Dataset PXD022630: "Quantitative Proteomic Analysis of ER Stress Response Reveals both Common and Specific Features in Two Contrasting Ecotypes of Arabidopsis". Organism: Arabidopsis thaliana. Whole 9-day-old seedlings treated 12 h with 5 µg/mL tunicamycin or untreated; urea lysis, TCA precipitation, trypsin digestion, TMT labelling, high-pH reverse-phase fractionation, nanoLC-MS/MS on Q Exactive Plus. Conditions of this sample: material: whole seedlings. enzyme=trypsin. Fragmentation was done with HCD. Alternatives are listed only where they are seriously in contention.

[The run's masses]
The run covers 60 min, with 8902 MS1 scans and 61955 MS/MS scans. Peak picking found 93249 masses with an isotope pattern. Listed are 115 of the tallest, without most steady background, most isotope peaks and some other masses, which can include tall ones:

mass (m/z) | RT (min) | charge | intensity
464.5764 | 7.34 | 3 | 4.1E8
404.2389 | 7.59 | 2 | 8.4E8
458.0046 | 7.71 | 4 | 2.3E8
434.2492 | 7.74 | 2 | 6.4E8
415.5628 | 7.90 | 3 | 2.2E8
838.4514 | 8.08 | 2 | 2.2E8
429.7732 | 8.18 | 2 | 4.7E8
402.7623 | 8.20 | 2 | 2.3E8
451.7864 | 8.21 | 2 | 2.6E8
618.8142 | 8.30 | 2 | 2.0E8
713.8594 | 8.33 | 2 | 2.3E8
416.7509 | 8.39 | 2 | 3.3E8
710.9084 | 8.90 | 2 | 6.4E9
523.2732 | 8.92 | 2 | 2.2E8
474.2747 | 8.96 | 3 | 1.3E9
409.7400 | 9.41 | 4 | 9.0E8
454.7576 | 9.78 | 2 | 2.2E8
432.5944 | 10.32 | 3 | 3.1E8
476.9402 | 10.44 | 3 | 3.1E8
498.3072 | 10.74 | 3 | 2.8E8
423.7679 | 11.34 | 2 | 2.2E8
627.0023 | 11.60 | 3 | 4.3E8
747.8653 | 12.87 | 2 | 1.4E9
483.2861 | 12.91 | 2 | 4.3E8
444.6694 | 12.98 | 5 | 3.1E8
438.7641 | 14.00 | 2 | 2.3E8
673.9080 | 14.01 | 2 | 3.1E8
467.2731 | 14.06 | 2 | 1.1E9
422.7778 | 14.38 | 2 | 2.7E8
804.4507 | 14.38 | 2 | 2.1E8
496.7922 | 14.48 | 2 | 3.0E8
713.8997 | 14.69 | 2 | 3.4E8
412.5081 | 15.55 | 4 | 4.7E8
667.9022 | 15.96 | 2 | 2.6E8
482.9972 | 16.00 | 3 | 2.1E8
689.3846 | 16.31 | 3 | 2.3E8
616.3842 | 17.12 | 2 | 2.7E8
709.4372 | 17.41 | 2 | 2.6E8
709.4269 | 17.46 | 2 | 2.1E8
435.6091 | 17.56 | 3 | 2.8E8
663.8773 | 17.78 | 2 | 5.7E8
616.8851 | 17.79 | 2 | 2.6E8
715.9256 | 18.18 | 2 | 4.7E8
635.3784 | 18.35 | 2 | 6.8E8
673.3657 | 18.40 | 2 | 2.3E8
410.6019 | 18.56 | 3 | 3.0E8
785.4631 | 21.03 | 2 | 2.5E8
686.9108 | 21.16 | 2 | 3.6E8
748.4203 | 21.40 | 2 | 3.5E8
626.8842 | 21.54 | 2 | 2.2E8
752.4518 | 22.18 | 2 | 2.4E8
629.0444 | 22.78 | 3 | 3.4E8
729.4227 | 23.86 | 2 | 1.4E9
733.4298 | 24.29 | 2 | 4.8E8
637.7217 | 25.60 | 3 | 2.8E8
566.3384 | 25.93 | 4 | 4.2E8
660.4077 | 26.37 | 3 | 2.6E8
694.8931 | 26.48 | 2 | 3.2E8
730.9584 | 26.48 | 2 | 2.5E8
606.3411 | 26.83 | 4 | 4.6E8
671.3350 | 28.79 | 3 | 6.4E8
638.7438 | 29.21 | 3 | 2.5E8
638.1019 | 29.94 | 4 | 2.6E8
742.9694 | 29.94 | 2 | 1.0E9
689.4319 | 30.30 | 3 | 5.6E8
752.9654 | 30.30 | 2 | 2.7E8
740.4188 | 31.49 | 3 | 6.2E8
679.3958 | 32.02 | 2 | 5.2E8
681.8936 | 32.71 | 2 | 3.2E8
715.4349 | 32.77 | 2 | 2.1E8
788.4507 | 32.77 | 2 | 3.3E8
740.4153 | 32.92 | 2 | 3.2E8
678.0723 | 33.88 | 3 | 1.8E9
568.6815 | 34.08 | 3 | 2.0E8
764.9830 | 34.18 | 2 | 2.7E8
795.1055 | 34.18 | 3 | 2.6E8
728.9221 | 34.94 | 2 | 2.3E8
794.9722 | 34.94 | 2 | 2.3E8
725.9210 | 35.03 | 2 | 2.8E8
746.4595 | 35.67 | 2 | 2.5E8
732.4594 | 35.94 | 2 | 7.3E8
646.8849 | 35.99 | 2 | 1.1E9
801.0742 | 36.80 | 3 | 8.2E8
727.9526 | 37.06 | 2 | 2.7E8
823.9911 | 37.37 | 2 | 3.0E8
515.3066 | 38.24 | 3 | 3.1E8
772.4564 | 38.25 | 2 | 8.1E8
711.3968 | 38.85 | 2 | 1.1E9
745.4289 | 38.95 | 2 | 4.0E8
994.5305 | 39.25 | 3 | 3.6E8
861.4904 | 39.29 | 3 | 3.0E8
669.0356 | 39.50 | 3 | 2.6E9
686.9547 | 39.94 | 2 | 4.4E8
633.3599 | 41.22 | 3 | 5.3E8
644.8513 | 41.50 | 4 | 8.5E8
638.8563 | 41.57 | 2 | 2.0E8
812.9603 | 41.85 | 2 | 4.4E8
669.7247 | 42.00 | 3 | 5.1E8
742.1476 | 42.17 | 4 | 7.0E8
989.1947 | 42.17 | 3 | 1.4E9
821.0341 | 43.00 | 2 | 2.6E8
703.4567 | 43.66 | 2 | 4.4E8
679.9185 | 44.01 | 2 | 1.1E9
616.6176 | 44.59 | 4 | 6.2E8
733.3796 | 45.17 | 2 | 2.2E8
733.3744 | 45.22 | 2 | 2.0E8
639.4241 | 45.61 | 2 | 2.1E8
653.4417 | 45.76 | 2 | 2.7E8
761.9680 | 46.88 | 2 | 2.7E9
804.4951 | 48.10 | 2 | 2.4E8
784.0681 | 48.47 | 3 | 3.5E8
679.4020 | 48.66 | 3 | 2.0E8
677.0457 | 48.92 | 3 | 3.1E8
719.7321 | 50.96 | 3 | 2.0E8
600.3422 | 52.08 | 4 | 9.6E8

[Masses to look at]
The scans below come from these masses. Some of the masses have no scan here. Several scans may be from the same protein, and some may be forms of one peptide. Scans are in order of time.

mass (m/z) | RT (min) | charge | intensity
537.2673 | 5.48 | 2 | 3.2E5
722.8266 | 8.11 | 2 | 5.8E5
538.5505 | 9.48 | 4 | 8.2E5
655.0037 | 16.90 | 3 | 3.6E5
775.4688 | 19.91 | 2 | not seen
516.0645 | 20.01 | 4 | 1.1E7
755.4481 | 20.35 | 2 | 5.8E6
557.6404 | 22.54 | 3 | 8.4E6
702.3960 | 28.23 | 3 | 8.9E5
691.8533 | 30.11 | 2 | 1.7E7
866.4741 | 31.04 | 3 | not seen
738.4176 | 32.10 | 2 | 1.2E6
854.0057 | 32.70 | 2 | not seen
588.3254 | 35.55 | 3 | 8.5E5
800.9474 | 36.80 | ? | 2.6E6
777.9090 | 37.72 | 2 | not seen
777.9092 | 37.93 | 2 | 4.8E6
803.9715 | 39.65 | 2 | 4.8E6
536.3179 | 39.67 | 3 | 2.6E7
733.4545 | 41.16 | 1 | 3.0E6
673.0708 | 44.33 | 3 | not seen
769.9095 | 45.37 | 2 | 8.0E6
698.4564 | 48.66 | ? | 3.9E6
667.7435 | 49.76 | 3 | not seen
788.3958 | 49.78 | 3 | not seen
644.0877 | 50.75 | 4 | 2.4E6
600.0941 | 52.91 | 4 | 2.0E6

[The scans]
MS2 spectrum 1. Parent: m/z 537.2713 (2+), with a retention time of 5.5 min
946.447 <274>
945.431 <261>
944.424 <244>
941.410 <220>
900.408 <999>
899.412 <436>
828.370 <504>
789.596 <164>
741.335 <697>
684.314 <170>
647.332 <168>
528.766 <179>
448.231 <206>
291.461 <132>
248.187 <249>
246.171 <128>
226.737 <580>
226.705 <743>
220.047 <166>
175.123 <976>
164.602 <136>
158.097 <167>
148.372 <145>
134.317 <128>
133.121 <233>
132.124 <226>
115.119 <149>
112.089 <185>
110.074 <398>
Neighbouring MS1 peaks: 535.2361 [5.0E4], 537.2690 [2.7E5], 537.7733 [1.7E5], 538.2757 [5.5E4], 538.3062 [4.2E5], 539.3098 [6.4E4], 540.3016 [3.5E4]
Peak annotations: -
Best match: no confident match

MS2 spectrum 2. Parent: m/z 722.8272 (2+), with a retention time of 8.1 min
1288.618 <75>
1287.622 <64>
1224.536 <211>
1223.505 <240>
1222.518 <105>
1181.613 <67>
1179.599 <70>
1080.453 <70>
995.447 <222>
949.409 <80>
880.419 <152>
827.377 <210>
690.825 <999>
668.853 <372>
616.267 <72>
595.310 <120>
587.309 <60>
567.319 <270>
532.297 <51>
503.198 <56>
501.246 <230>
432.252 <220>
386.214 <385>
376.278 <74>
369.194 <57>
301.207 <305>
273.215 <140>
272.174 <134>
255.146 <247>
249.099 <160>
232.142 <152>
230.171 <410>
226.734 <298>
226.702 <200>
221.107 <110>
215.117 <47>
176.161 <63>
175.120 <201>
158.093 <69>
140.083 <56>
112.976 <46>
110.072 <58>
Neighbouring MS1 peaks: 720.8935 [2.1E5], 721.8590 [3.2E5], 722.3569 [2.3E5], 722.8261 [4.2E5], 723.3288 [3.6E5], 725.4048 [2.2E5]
Peak annotations:
175.120 y(1) +R
272.174 y(2) +P
386.214 y(3) +N
501.246 y(4) +D
616.267 y(5) +D
301.207 b(1) +[TMT6plex]-A
432.252 b(2) +M
595.310 b(3) +Y
158.093 y(1)-NH3
255.146 y(2)-NH3
369.194 y(3)-NH3
949.409 y(8)-CH4SO
1080.453 y(9)-CH4SO
880.419 b(6)-CH4SO
995.447 b(7)-CH4SO
273.215 a(1)
567.319 a(3)
690.825 p-CH4SO(2+)
230.171 intact tag
Best match: [TMT6plex]-AMYM[Oxidation]SDDNPR
Estimated probability: 0.90
Protein: LL-diaminopimelate aminotransferase, chloroplastic (DAP, Q93ZN9)

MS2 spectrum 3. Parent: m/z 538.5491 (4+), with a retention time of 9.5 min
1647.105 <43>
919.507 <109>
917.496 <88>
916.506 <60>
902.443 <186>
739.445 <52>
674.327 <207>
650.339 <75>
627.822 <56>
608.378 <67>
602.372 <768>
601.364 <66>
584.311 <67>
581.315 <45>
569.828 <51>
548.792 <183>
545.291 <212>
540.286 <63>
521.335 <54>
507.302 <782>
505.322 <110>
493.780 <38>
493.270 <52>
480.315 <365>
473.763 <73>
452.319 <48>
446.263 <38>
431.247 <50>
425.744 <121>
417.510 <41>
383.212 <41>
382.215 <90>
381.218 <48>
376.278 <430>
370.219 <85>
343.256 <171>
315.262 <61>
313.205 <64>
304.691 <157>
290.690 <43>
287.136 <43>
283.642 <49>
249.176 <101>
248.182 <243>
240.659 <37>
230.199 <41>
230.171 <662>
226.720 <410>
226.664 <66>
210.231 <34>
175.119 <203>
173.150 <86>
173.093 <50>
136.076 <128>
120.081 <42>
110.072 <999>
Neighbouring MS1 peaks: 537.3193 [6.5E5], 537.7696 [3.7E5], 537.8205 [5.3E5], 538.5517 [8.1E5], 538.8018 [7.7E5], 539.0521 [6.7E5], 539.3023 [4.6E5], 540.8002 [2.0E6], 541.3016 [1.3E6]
Peak annotations:
376.278 y(1) +K[TMT6plex]
505.322 y(2) +E
602.372 y(3) +P
370.219 y(4)(2+) +H
569.828 y(8)(2+)
343.256 b(1) +[TMT6plex]-I
480.315 b(2) +H
240.659 b(2)(2+)
608.378 b(3) +Q
304.691 b(3)(2+)
425.744 b(6)(2+) +QGG
650.339 b(10)(2+)
548.792 b(8)-H2O(2+)
584.311 b(9)-H2O(2+)
315.262 a(1)
452.319 a(2)
173.093 internal TA
287.136 internal TAN
110.072 imm H
136.076 imm Y
230.171 intact tag
Best match: [TMT6plex]-IHQQGGYTANLHPEK[TMT6plex]
Estimated probability: 0.90
Protein: Protein transport protein SEC16B homolog (SEC16B, Q9FGK8)

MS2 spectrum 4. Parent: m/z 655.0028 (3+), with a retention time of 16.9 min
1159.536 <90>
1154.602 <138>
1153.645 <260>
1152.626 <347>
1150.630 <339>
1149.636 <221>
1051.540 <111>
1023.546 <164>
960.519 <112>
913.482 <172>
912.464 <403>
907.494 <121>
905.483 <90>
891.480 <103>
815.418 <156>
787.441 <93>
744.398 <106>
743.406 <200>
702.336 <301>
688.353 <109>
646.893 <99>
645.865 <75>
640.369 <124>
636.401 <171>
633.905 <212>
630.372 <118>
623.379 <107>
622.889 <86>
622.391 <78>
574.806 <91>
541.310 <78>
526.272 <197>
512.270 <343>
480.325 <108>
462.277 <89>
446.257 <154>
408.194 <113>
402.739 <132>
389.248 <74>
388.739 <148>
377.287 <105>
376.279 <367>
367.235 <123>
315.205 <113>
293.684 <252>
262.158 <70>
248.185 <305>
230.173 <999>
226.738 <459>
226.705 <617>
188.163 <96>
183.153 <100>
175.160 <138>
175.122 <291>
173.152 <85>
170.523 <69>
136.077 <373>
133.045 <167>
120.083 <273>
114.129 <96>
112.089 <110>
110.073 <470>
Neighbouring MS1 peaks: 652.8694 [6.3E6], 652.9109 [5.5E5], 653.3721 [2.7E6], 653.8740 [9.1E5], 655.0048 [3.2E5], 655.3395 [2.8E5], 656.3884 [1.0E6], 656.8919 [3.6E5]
Peak annotations:
175.122 y(1) +R
262.158 y(2) +S
702.336 y(5) +NYY
815.418 y(6) +I
912.464 y(7) +P
1159.536 y(9) +SC[Carbamidomethyl]
293.684 b(3)(2+) +[TMT6plex]-RAE
402.739 b(5)(2+) +AF
446.257 b(6)(2+) +S
1051.540 b(7) +C[Carbamidomethyl]
526.272 b(7)(2+)
574.806 b(8)(2+) +P
688.353 b(10)(2+) +IN
408.194 y(3)-NH3
640.369 b(4)-NH3
787.441 b(5)-NH3
1023.546 a(7)
112.089 imm R-NH3
120.083 imm F
133.045 imm C(cam)
136.077 imm Y
230.173 intact tag
913.482 y(7) M+1
Best match: [TMT6plex]-RAEAFSC[Carbamidomethyl]PINYYSR
Estimated probability: 0.99
Protein: Glyoxylate/hydroxypyruvate reductase A HPR2 (HPR2, Q9CA90)

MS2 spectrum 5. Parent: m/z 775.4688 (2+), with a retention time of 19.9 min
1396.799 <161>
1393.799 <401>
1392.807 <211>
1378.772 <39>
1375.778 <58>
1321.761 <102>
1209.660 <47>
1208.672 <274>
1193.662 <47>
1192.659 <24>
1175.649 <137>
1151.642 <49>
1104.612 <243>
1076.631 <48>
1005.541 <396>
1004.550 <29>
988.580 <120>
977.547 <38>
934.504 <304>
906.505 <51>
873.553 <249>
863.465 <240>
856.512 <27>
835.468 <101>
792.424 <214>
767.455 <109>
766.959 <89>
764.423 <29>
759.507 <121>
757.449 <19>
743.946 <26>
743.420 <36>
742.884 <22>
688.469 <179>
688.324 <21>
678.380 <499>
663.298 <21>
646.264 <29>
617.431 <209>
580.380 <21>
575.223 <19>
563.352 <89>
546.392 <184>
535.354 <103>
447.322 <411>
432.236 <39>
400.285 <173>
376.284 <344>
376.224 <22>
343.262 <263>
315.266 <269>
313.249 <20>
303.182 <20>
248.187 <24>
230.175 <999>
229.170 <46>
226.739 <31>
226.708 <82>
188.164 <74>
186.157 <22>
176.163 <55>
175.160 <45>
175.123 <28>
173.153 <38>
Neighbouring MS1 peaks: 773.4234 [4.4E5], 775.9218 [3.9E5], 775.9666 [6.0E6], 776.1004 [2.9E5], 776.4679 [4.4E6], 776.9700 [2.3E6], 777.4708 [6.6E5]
Peak annotations: -
Best match: unidentified

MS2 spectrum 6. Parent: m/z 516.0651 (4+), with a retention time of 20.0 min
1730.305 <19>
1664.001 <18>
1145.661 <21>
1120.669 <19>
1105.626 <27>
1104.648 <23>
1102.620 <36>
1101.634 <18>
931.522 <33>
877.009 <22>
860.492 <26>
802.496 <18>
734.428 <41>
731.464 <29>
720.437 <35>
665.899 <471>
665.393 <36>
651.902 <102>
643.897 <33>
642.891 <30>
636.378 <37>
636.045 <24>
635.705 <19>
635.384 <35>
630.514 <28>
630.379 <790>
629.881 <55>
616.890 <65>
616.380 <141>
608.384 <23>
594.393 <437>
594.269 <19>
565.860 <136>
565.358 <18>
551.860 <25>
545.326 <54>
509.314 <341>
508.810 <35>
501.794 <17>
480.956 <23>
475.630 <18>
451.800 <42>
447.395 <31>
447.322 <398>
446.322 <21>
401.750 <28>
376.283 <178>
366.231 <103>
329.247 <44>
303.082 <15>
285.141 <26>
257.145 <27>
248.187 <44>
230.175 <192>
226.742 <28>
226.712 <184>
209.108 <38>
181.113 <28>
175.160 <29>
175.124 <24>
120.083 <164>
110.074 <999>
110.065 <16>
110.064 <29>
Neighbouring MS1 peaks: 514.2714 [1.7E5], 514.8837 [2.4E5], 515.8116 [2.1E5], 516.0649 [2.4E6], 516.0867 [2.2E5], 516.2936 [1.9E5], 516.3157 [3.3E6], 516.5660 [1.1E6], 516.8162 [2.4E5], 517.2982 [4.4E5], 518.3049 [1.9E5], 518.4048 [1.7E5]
Peak annotations:
376.283 y(1) +K[TMT6plex]
447.322 y(2) +A
594.393 y(3) +F
731.464 y(4) +H
366.231 y(4)(2+)
802.496 y(5) +A
401.750 y(5)(2+)
329.247 b(1) +[TMT6plex]-V
545.326 b(3) +TD
451.800 b(4)(2+) +K[TMT6plex]
509.314 b(5)(2+) +D
565.860 b(6)(2+) +L
630.379 b(7)(2+) +E
665.899 b(8)(2+) +A
734.428 b(9)(2+) +H
181.113 internal AH-CO
209.108 internal AH
257.145 internal HF-CO
285.141 internal HF
110.074 imm H
120.083 imm F
230.175 intact tag
Best match: [TMT6plex]-VTDK[TMT6plex]DLEAHFAK[TMT6plex]
Estimated probability: 0.99
Protein: hypothetical protein (AT9943_LOCUS17619, A0A7G2F675)

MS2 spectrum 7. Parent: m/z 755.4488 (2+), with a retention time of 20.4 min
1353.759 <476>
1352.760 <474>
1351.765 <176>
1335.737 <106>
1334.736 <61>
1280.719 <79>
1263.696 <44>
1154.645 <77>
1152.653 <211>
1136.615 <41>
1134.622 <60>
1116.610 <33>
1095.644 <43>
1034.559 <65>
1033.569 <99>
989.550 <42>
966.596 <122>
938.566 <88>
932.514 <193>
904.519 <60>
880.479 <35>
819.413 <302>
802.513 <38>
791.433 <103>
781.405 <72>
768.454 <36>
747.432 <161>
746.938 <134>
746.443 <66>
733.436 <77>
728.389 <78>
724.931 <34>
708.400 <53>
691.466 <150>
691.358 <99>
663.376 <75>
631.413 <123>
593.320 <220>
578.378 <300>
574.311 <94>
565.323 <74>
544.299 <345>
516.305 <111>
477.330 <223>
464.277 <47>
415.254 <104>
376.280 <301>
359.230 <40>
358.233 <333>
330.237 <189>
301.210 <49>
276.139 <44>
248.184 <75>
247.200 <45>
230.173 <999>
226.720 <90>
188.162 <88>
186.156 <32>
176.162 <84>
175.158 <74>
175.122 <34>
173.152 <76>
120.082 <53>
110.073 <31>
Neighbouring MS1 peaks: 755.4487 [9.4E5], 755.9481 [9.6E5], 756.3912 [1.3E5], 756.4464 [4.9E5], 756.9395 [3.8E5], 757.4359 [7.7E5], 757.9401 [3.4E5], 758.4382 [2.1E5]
Peak annotations:
376.280 y(1) +K[TMT6plex]
477.330 y(2) +T
578.378 y(3) +T
691.466 y(4) +L
966.596 y(6) +FQ
1095.644 y(7) +E
1152.653 y(8) +G
358.233 b(1) +[TMT6plex]-Q
415.254 b(2) +G
544.299 b(3) +E
691.358 b(4) +F
932.514 b(6) +QL
1033.569 b(7) +T
1134.622 b(8) +T
802.513 y(5)-NH3
1116.610 b(8)-H2O
330.237 a(1)
516.305 a(3)
663.376 a(4)
904.519 a(6)
746.443 p-H2O(2+)
746.938 p-NH3(2+)
276.139 internal FQ
120.082 imm F
230.173 intact tag
359.230 b(1) M+1
747.432 p-NH3(2+) M+1
1034.559 b(7) M+1
Best match: [TMT6plex]-QGEFQLTTK[TMT6plex]
Estimated probability: 0.99
Protein: Glyoxylate/hydroxypyruvate reductase A HPR2 (HPR2, Q9CA90)

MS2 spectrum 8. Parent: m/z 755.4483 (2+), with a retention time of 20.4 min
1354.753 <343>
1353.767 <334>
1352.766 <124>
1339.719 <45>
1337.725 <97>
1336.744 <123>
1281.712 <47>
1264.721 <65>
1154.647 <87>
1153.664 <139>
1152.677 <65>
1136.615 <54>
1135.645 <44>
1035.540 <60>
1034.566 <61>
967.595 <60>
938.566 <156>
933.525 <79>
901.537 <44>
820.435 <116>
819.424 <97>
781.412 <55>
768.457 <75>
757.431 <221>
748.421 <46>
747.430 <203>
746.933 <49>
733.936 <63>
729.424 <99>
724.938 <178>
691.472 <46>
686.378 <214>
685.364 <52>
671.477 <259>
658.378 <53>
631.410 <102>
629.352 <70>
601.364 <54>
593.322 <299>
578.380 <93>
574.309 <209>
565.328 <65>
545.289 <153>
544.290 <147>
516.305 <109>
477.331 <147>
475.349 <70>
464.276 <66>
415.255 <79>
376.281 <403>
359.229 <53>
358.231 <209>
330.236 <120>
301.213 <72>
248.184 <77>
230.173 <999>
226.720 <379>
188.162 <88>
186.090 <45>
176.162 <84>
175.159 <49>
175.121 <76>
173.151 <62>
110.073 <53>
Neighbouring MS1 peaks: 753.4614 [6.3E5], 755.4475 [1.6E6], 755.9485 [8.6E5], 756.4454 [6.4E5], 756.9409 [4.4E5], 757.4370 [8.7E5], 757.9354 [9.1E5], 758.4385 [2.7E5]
The same precursor as scan 7 and at about the same time. Shared peaks include scan 7's b(1), b(2), b(3), y(1), y(2), y(3), y(4) and y(8).
Peak annotations:
376.281 y(1) +K[TMT6plex]
477.331 y(2) +T
578.380 y(3) +T
691.472 y(4) +L
1152.677 y(8)
358.231 b(1) +[TMT6plex]-Q
415.255 b(2) +G
544.290 b(3) +E
819.424 b(5) +FQ
1135.645 y(8)-NH3
330.236 a(1)
516.305 a(3)
746.933 p-NH3(2+)
230.173 intact tag
359.229 b(1) M+1
Best match: [TMT6plex]-QGEFQLTTK[TMT6plex]
Estimated probability: 0.99
Protein: Glyoxylate/hydroxypyruvate reductase A HPR2 (HPR2, Q9CA90)

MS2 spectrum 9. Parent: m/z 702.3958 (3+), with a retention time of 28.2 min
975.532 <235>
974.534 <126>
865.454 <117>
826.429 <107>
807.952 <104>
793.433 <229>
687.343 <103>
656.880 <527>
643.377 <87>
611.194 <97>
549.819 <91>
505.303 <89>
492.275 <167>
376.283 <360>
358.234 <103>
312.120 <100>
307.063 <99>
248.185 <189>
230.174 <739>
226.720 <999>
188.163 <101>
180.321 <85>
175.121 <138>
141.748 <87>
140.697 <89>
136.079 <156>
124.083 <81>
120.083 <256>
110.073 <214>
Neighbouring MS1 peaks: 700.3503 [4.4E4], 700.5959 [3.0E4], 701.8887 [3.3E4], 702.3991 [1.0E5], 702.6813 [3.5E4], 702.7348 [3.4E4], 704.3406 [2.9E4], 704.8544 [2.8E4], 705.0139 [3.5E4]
Peak annotations: -
Best match: no confident match

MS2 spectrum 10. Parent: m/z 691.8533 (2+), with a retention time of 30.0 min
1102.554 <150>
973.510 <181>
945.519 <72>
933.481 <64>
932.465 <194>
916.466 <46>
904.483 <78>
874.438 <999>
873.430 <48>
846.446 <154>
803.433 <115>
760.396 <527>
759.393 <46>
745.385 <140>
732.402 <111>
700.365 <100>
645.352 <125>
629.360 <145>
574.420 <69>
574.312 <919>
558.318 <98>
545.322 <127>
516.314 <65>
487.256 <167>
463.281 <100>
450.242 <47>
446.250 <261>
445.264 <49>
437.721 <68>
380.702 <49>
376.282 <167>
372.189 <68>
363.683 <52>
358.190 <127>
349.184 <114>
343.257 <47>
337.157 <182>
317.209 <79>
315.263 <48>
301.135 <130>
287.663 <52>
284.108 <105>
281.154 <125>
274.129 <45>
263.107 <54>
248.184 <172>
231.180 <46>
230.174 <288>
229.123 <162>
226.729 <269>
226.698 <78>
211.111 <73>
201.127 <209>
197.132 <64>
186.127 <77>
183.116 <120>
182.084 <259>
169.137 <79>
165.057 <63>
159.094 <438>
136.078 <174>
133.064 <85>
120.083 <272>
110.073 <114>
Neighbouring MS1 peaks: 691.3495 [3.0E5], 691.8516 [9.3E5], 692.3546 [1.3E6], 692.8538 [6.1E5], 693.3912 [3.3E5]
Peak annotations:
182.084 y(1) +Y
281.154 y(2) +V
317.209 b(1) +[TMT6plex]-S
446.250 b(2) +E
574.312 b(3) +Q
760.396 b(4) +W
874.438 b(5) +N
973.510 b(6) +V
1102.554 b(7) +E
732.402 a(4)
846.446 a(5)
945.519 a(6)
201.127 internal VE-CO
211.111 internal VE-H2O
229.123 internal VE
301.135 internal WN
136.078 imm Y
159.094 imm W
230.174 intact tag
231.180 intact tag M+1
Best match: [TMT6plex]-SEQWNVEVY
Estimated probability: 0.99
Protein: Ferredoxin--NADP reductase, leaf isozyme 1, chloroplastic (LFNR1, Q9FKW6)

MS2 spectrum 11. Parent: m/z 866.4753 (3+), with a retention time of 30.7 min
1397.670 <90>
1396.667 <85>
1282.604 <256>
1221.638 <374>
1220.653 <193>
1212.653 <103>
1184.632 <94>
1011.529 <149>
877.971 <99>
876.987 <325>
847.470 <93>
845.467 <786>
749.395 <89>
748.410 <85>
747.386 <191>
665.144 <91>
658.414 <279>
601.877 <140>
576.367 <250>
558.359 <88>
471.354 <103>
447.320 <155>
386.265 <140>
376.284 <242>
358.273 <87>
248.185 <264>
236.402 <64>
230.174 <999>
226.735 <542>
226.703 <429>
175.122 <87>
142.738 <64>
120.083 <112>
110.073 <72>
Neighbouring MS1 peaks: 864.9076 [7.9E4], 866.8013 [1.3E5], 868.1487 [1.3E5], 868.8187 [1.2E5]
Peak annotations:
376.284 y(1) +K[TMT6plex]
447.320 y(2) +A
576.367 y(3) +E
748.410 y(5) +GD
845.467 y(6) +P
601.877 y(7)(2+) +K[TMT6plex]
658.414 y(8)(2+) +L
386.265 b(2) +[TMT6plex]-GV
747.386 b(5) +C[Carbamidomethyl]SN
1282.604 b(9)
876.987 b(11)(2+) +LK[TMT6plex]
1011.529 b(14)(2+) +PGD
558.359 y(3)-H2O
358.273 a(2)
471.354 internal LK[TMT6plex]
120.083 imm F
230.174 intact tag
Best match: [TMT6plex]-GVC[Carbamidomethyl]SNFLC[Carbamidomethyl]DLK[TMT6plex]PGDEAK[TMT6plex]
Estimated probability: 0.99
Protein: Ferredoxin--NADP reductase, leaf isozyme 1, chloroplastic (LFNR1, Q9FKW6)

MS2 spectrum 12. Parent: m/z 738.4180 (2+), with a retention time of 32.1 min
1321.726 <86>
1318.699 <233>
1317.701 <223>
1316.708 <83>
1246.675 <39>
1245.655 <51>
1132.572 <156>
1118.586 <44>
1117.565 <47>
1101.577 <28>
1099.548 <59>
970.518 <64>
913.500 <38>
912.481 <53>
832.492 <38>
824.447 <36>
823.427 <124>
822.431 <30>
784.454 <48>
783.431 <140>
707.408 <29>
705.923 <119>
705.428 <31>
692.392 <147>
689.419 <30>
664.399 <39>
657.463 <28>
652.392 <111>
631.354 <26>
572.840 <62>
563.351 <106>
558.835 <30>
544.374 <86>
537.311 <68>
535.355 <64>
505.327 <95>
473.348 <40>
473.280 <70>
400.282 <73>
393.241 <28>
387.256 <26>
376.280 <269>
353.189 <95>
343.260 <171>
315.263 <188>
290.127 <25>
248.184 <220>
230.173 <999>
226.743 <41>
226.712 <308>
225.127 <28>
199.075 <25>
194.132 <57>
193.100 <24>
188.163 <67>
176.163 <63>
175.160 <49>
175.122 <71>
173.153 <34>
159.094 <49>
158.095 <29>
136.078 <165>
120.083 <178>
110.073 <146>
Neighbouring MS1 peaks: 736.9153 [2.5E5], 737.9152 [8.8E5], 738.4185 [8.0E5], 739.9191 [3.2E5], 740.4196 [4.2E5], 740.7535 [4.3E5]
Peak annotations:
376.280 y(1) +K[TMT6plex]
505.327 y(2) +E
652.392 y(3) +F
783.431 y(4) +M
912.481 y(5) +E
1132.572 y(7) +GY
343.260 b(1) +[TMT6plex]-I
400.282 b(2) +G
563.351 b(3) +Y
692.392 b(4) +E
823.427 b(5) +M
970.518 b(6) +F
1099.548 b(7) +E
315.263 a(1)
535.355 a(3)
664.399 a(4)
120.083 imm F
136.078 imm Y
230.173 intact tag
Best match: [TMT6plex]-IGYEMFEK[TMT6plex] selected as M+1
Estimated probability: 0.99
Protein: Outer envelope pore protein 21A, chloroplastic (OEP21A, Q6ID99)

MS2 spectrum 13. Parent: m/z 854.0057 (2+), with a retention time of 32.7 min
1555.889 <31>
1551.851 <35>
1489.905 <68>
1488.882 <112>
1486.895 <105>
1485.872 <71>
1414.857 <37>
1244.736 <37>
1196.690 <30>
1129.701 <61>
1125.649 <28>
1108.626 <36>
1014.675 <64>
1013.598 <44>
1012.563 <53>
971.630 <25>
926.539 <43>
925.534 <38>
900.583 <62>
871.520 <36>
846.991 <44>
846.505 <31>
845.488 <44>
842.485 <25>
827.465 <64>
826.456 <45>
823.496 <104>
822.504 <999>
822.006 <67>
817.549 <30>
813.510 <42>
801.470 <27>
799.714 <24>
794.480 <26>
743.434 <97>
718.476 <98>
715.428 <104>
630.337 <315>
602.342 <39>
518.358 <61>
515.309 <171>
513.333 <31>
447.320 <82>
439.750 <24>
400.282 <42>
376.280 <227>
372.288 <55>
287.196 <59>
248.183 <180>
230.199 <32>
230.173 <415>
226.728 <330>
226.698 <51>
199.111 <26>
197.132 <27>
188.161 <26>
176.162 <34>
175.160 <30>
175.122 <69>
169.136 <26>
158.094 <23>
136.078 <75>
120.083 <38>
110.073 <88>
Peak annotations:
376.280 y(1) +K[TMT6plex]
447.320 y(2) +A
518.358 y(3) +A
718.476 y(5) +SL
817.549 y(6) +V
287.196 b(1) +[TMT6plex]-G
400.282 b(2) +I
515.309 b(3) +D
630.337 b(4) +D
900.583 y(7)-CH4SO
826.456 b(6)-CH4SO
925.534 b(7)-CH4SO
1012.563 b(8)-CH4SO
1125.649 b(9)-CH4SO
1196.690 b(10)-CH4SO
372.288 a(2)
602.342 a(4)
822.006 p-CH4SO(2+)
845.488 p-NH3(2+)
230.173 intact tag
926.539 b(7)-CH4SO M+1
Best match: [TMT6plex]-GIDDIM[Oxidation]VSLAAK[TMT6plex]
Estimated probability: 0.99
Protein: Ferredoxin--NADP reductase, leaf isozyme 1, chloroplastic (LFNR1, Q9FKW6)

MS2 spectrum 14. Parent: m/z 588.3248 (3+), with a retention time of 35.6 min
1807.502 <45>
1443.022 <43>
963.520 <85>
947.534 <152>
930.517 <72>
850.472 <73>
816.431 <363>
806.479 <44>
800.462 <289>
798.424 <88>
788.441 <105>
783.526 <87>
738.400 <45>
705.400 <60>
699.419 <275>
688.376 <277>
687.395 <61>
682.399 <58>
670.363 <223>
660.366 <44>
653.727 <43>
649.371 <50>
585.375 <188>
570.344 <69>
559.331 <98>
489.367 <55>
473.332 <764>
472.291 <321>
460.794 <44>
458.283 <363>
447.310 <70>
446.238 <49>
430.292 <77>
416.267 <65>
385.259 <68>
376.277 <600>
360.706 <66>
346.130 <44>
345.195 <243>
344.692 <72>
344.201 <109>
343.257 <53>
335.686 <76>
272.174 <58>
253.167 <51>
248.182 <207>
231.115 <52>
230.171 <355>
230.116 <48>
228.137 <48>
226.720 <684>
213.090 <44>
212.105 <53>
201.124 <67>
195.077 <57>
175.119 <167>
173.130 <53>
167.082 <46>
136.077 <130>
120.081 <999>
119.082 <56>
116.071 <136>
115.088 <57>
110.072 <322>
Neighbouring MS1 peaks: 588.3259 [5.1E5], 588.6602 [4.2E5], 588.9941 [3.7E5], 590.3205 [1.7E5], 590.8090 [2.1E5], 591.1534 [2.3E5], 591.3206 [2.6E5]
Peak annotations:
116.071 y(1) +P
272.174 y(2) +R
385.259 y(3) +L
472.291 y(4) +S
585.375 y(5) +L
699.419 y(6) +N
800.462 y(7) +T
947.534 y(8) +F
345.195 b(1) +[TMT6plex]-D
458.283 b(2) +L
688.376 b(4) +ET
816.431 b(5) +Q
228.137 y(4)-NH3(2+)
682.399 y(6)-NH3
930.517 y(8)-NH3
670.363 b(4)-H2O
798.424 b(5)-H2O
430.292 a(2)
559.331 a(3)
788.441 a(5)
173.130 internal LS-CO
201.124 internal LS
212.105 internal TQ-H2O
230.116 internal TQ
120.081 imm F
230.171 intact tag
Best match: [TMT6plex]-DLETQFTNLSLRP
Estimated probability: 0.90
Protein: BZIP domain-containing protein (C24_LOCUS17236, A0A5S9XQ51)

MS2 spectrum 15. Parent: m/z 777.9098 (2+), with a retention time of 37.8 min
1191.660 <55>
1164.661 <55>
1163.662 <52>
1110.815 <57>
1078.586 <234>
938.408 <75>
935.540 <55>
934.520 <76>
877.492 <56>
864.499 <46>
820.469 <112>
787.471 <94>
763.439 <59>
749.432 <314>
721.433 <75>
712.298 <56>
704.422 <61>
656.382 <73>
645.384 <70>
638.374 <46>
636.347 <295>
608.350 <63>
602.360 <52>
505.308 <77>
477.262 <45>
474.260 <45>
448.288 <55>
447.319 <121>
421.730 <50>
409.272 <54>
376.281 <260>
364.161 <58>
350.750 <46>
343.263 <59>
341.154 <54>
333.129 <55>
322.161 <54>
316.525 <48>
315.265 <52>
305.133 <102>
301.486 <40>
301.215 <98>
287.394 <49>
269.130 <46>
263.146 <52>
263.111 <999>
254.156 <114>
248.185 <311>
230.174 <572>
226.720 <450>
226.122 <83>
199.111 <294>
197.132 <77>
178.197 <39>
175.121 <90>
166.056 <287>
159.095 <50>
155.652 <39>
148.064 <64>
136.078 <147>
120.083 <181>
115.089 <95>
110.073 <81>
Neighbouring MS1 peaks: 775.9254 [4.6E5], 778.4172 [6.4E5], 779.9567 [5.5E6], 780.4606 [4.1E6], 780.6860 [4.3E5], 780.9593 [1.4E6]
Peak annotations:
166.056 y(1) +M[Oxidation]
263.111 y(2) +P
364.161 y(3) +T
301.215 b(1) +[TMT6plex]-A
448.288 b(2) +F
505.308 b(3) +G
636.347 b(4) +M
749.432 b(5) +L
820.469 b(6) +A
877.492 b(7) +G
934.520 b(8) +G
1078.586 b(10) +SG
1191.660 b(11) +I
199.111 y(2)-CH4SO
608.350 a(4)
721.433 a(5)
1163.662 a(11)
120.083 imm F
230.174 intact tag
1164.661 a(11) M+1
Best match: [TMT6plex]-AFGMLAGGSGITPM[Oxidation]
Estimated probability: 0.99
Protein: NADH--cytochrome b5 reductase 1 (CBR1, Q9ZNT1)

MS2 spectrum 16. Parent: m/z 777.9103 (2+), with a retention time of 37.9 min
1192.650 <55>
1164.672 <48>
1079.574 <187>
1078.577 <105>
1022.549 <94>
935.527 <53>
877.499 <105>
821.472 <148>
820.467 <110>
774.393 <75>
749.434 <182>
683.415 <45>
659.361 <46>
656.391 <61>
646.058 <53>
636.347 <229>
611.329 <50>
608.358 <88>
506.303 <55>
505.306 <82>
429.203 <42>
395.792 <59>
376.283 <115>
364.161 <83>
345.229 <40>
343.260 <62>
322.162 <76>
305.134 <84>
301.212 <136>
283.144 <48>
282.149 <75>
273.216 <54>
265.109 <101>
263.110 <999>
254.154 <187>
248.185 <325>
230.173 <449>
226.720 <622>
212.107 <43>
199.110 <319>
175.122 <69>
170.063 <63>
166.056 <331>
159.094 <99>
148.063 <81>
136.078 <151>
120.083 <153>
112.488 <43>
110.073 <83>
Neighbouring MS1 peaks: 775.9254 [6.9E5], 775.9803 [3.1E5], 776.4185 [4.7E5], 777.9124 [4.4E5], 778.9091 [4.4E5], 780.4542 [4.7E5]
The same precursor as scan 15 and at about the same time. The peaks in common include scan 15's b(4), b(5), b(6), b(7), b(10), y(1), y(2) and y(3).
Peak annotations:
166.056 y(1) +M[Oxidation]
263.110 y(2) +P
364.161 y(3) +T
301.212 b(1) +[TMT6plex]-A
505.306 b(3) +FG
636.347 b(4) +M
749.434 b(5) +L
820.467 b(6) +A
877.499 b(7) +G
1078.577 b(10) +GSG
199.110 y(2)-CH4SO
273.216 a(1)
608.358 a(4)
120.083 imm F
230.173 intact tag
506.303 b(3) M+1
Best match: [TMT6plex]-AFGMLAGGSGITPM[Oxidation]
Estimated probability: 0.99
Protein: NADH--cytochrome b5 reductase 1 (CBR1, Q9ZNT1)

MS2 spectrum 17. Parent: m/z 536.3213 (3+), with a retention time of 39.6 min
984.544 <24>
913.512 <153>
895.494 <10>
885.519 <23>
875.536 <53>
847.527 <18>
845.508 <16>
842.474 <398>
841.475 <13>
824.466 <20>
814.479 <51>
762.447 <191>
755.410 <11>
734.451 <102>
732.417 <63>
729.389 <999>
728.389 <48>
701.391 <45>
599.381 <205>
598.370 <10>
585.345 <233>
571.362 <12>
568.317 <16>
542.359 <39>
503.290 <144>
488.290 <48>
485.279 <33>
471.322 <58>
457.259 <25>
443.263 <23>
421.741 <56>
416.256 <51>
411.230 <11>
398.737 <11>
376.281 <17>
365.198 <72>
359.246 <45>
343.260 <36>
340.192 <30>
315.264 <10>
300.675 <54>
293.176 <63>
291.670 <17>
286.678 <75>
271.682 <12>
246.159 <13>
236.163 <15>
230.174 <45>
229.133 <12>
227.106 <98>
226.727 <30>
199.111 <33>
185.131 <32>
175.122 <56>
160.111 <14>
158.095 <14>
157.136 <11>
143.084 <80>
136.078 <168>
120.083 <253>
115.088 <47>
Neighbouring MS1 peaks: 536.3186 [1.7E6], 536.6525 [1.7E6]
Peak annotations:
175.122 y(1) +R
246.159 y(2) +A
359.246 y(3) +I
488.290 y(4) +E
585.345 y(5) +P
293.176 y(5)(2+)
732.417 y(6) +F
845.508 y(7) +L
343.260 b(1) +[TMT6plex]-L
471.322 b(2) +Q
542.359 b(3) +A
599.381 b(4) +G
762.447 b(5) +Y
875.536 b(6) +L
158.095 y(1)-NH3
229.133 y(2)-NH3
568.317 y(5)-NH3
315.264 a(1)
734.451 a(5)
847.527 a(6)
340.192 internal PEI
411.230 internal PEIA
120.083 imm F
136.078 imm Y
230.174 intact tag
Best match: [TMT6plex]-LQAGYLFPEIAR
Estimated probability: 0.99
Protein: LL-diaminopimelate aminotransferase, chloroplastic (DAP, Q93ZN9)

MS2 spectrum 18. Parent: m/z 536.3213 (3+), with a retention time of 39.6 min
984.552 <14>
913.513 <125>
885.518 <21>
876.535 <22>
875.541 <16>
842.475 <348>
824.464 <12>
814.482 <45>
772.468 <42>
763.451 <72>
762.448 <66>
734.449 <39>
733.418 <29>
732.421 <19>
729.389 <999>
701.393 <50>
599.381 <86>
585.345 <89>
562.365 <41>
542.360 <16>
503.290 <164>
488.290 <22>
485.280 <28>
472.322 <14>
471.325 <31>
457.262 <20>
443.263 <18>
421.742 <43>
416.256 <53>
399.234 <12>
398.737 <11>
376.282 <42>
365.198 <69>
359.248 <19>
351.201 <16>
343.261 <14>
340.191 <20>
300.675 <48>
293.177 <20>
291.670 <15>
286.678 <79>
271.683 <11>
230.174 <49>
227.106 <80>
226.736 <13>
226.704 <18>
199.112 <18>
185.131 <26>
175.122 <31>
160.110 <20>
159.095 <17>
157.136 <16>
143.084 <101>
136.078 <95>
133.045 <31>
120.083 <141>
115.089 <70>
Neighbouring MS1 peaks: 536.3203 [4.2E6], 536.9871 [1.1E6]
Same precursor as scan 17 and at about the same time. Recurring here: scan 17's b(5), b(6), y(1), y(3), y(4), y(5), y(5)(2+) and y(6).
Peak annotations:
175.122 y(1) +R
359.248 y(3) +IA
488.290 y(4) +E
585.345 y(5) +P
293.177 y(5)(2+)
732.421 y(6) +F
343.261 b(1) +[TMT6plex]-L
471.325 b(2) +Q
542.360 b(3) +A
599.381 b(4) +G
762.448 b(5) +Y
875.541 b(6) +L
734.449 a(5)
120.083 imm F
136.078 imm Y
230.174 intact tag
472.322 b(2) M+1
Best match: [TMT6plex]-LQAGYLFPEIAR
Estimated probability: 0.99
Protein: LL-diaminopimelate aminotransferase, chloroplastic (DAP, Q93ZN9)

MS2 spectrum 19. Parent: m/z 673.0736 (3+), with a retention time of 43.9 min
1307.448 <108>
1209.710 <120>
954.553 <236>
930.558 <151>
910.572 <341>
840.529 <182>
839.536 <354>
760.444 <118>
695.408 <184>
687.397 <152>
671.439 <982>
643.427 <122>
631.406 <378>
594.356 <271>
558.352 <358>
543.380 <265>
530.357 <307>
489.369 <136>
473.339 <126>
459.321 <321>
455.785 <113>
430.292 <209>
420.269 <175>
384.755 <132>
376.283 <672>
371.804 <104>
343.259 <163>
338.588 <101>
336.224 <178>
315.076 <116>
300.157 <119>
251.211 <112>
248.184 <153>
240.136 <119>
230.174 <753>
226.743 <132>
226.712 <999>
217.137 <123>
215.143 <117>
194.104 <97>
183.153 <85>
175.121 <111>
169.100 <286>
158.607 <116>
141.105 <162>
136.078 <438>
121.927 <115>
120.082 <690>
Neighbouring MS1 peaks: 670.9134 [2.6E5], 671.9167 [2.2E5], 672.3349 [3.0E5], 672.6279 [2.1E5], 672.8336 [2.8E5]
Peak annotations:
376.283 y(1) +K[TMT6plex]
594.356 y(3) +AM[Oxidation]
695.408 y(4) +T
343.259 b(1) +[TMT6plex]-L
430.292 b(2) +S
558.352 b(3) +Q
671.439 b(4) +L
839.536 b(6) +PA
910.572 b(7) +A
1209.710 b(10) +IGE
459.321 y(2)-CH4SO
631.406 y(4)-CH4SO
930.558 y(7)-CH4SO
530.357 a(3)
240.136 internal PAA
300.157 internal IGE
230.174 intact tag
840.529 b(6) M+1
Best match: [TMT6plex]-LSQLPAAIGELTAM[Oxidation]K[TMT6plex]
Estimated probability: 0.99
Protein: Leucine-rich repeat protein contains similarity to elicitor-inducible receptor EIR (Q9LUQ2)

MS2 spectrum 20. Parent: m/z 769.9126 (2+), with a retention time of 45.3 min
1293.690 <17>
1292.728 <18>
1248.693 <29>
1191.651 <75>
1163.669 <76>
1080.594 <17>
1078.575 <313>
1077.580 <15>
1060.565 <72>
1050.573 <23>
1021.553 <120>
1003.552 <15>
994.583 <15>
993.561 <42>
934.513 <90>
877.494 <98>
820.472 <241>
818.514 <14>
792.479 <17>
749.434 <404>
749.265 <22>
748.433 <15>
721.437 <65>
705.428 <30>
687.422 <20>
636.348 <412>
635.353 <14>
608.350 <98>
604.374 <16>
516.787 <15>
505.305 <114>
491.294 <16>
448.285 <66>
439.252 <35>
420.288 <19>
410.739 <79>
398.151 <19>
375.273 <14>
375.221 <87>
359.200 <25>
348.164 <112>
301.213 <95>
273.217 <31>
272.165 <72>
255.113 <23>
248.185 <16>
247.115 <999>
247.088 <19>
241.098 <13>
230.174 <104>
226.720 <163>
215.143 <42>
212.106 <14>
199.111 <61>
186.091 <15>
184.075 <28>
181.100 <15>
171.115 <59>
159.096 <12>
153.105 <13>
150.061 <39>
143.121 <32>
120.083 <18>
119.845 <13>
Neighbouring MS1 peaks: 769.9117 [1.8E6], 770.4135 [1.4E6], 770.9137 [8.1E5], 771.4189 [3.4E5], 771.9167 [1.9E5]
Against scan 15, this peptide measures about 15.99 Da lighter. Recurring here: scan 15's b(3), b(4), b(5), b(6), b(7), b(8), b(10) and b(11). Moved by the same mass: that scan's y(1) to 150.061, y(2) to 247.115, y(3) to 348.164.
Peak annotations:
150.061 y(1) +M
247.115 y(2) +P
348.164 y(3) +T
301.213 b(1) +[TMT6plex]-A
448.285 b(2) +F
505.305 b(3) +G
636.348 b(4) +M
749.434 b(5) +L
820.472 b(6) +A
877.494 b(7) +G
934.513 b(8) +G
1021.553 b(9) +S
1078.575 b(10) +G
1191.651 b(11) +I
1003.552 b(9)-H2O
1060.565 b(10)-H2O
273.217 a(1)
420.288 a(2)
608.350 a(4)
721.437 a(5)
792.479 a(6)
993.561 a(9)
1050.573 a(10)
1163.669 a(11)
143.121 internal GI-CO
171.115 internal GI
181.100 internal TP-H2O
186.091 internal AGG
199.111 internal TP
215.143 internal IT
272.165 internal GIT
359.200 internal SGIT
120.083 imm F
230.174 intact tag
Best match: [TMT6plex]-AFGMLAGGSGITPM
Estimated probability: 0.99
Protein: NADH--cytochrome b5 reductase 1 (CBR1, Q9ZNT1)

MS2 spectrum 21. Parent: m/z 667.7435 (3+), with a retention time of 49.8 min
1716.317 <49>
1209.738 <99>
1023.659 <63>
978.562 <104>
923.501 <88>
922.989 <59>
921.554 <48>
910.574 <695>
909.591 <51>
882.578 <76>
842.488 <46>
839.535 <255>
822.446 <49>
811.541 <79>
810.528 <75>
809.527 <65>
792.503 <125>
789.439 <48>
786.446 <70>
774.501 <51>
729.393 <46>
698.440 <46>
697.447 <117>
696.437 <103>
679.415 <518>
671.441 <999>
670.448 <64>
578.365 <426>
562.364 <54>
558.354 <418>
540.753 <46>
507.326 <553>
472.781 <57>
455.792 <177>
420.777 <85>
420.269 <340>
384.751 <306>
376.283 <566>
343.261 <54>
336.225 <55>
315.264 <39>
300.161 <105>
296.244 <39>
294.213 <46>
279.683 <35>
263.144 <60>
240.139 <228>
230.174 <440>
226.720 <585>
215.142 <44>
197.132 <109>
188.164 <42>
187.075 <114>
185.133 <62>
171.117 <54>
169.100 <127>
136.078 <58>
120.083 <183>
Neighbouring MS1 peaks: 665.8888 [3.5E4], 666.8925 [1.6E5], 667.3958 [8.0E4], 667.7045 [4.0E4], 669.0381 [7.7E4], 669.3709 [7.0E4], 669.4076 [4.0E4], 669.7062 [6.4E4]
Against scan 19, the neutral mass is about 15.99 Da lighter. The peaks in common include that scan's b(1), b(3), b(4), b(6), b(7) and y(1). Shifted by that mass: scan 19's y(3) to 578.365, y(4) to 679.415.
Peak annotations:
376.283 y(1) +K[TMT6plex]
507.326 y(2) +M
578.365 y(3) +A
679.415 y(4) +T
792.503 y(5) +L
921.554 y(6) +E
978.562 y(7) +G
343.261 b(1) +[TMT6plex]-L
558.354 b(3) +SQ
671.441 b(4) +L
839.535 b(6) +PA
910.574 b(7) +A
1023.659 b(8) +I
1209.738 b(10) +GE
315.264 a(1)
811.541 a(6)
882.578 a(7)
169.100 internal PA
171.117 internal IG
185.133 internal AI
187.075 internal GE
197.132 internal LT-H2O
215.142 internal LT
240.139 internal PAA
300.161 internal IGE
230.174 intact tag
Best match: [TMT6plex]-LSQLPAAIGELTAMK[TMT6plex]
Estimated probability: 0.99
Protein: Leucine-rich repeat protein contains similarity to elicitor-inducible receptor EIR (Q9LUQ2)

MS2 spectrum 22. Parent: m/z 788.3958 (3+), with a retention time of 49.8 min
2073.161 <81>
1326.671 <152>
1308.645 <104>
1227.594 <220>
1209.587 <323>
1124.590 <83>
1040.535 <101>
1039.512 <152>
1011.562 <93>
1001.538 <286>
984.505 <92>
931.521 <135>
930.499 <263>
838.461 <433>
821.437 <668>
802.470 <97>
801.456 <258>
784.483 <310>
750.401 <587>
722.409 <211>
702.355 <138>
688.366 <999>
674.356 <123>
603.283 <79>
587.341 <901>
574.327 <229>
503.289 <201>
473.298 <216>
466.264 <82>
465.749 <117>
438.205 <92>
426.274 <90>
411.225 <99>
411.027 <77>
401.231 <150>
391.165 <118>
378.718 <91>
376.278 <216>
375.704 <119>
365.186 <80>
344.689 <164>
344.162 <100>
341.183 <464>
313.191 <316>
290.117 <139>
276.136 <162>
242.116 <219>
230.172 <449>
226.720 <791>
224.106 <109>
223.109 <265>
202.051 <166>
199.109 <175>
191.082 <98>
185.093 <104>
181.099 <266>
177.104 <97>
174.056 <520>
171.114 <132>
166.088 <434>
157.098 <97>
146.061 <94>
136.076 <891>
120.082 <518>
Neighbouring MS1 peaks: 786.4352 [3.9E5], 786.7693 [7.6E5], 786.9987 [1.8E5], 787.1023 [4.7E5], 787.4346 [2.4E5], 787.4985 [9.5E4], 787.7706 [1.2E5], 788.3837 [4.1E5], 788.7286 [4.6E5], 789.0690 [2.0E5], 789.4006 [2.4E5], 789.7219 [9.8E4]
Peak annotations:
166.088 y(1) +F
503.289 b(3) +[TMT6plex]-AMA
574.327 b(4) +A
688.366 b(5) +N
801.456 b(6) +L
930.499 b(7) +E
1001.538 b(8) +A
276.136 y(2)-H2O
984.505 b(8)-NH3
120.082 imm F
136.076 imm Y
230.172 intact tag
802.470 b(6) M+1
Best match: [TMT6plex]-AMAANLEALGYSPEM[Oxidation]QFQF
Estimated probability: 0.90
Protein: NADH--cytochrome b5 reductase 1 (CBR1, Q9ZNT1)

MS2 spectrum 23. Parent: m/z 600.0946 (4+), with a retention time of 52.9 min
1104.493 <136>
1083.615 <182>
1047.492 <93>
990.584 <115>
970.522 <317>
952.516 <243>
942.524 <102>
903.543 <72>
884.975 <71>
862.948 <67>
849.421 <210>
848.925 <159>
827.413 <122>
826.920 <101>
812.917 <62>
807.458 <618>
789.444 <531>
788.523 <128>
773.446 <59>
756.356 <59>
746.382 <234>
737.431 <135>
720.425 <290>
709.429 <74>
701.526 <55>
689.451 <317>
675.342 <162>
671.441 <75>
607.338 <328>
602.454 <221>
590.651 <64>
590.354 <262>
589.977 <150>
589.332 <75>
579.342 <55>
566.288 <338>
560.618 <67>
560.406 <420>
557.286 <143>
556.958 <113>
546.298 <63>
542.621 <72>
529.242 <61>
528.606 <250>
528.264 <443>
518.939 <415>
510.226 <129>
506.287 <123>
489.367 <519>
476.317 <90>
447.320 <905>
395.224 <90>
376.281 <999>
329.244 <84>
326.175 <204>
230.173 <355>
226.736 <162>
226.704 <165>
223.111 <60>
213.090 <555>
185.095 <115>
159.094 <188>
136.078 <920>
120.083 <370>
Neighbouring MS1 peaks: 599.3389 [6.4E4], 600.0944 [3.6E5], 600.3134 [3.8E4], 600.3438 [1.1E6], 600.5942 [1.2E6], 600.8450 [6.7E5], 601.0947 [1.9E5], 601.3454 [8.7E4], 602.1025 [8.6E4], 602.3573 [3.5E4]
Peak annotations: -
Best match: unidentified

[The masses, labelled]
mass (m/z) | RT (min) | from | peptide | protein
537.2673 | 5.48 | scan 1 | no label | -
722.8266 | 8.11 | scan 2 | [TMT6plex]-AMYM[Oxidation]SDDNPR | DAP
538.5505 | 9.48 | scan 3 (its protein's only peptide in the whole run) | [TMT6plex]-IHQQGGYTANLHPEK[TMT6plex] | SEC16B (rests on one peptide)
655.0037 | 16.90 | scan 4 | [TMT6plex]-RAEAFSC[Carbamidomethyl]PINYYSR | HPR2
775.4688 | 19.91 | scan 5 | no label | -
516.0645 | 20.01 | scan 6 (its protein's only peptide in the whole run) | [TMT6plex]-VTDK[TMT6plex]DLEAHFAK[TMT6plex] | hypothetical protein (A0A7G2F675) (rests on one peptide)
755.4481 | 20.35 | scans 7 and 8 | [TMT6plex]-QGEFQLTTK[TMT6plex] | HPR2
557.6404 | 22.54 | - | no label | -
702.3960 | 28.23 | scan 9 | no label | -
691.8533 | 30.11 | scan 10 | [TMT6plex]-SEQWNVEVY | LFNR1
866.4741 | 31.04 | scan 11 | [TMT6plex]-GVC[Carbamidomethyl]SNFLC[Carbamidomethyl]DLK[TMT6plex]PGDEAK[TMT6plex] | LFNR1
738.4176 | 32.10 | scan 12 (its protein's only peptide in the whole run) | [TMT6plex]-IGYEMFEK[TMT6plex] selected as M+1 | OEP21A (rests on one peptide)
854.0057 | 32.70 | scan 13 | [TMT6plex]-GIDDIM[Oxidation]VSLAAK[TMT6plex] | LFNR1
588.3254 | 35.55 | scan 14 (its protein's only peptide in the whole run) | [TMT6plex]-DLETQFTNLSLRP | BZIP domain-containing protein (A0A5S9XQ51) (rests on one peptide)
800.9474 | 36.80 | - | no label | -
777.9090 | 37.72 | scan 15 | [TMT6plex]-AFGMLAGGSGITPM[Oxidation] | CBR1
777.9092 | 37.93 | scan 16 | [TMT6plex]-AFGMLAGGSGITPM[Oxidation] | CBR1
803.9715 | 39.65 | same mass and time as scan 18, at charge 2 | [TMT6plex]-LQAGYLFPEIAR | DAP
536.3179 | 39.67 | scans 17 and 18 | [TMT6plex]-LQAGYLFPEIAR | DAP
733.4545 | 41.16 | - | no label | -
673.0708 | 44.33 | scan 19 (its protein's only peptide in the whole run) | [TMT6plex]-LSQLPAAIGELTAM[Oxidation]K[TMT6plex] | Leucine-rich repeat protein contains similarity to elicitor-inducible receptor EIR (Q9LUQ2) (rests on one peptide)
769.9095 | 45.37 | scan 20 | [TMT6plex]-AFGMLAGGSGITPM | CBR1
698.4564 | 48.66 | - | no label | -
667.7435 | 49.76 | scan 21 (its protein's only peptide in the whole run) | [TMT6plex]-LSQLPAAIGELTAMK[TMT6plex] | Leucine-rich repeat protein contains similarity to elicitor-inducible receptor EIR (Q9LUQ2) (rests on one peptide)
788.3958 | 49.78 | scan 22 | [TMT6plex]-AMAANLEALGYSPEM[Oxidation]QFQF | CBR1
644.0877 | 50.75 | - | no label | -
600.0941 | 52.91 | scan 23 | no label | -

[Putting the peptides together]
- Scans 2, 17 and 18: 2 peptides of LL-diaminopimelate aminotransferase, chloroplastic (DAP, Q93ZN9). These scans cover residues 68-79 and 276-285 of its 461 residues.
- Scans 4, 7 and 8: 2 peptides of Glyoxylate/hydroxypyruvate reductase A HPR2 (HPR2, Q9CA90). These scans cover residues 133-141 and 162-175 of its 313 residues.
- Scans 10, 11 and 13: 3 peptides of Ferredoxin--NADP reductase, leaf isozyme 1, chloroplastic (LFNR1, Q9FKW6). These scans cover residues 176-192, 326-337 and 352-360 of its 360 residues.
- Scans 15, 16, 20 and 22: 2 peptides of NADH--cytochrome b5 reductase 1 (CBR1, Q9ZNT1). These scans cover residues 155-168 and 263-281 of its 281 residues.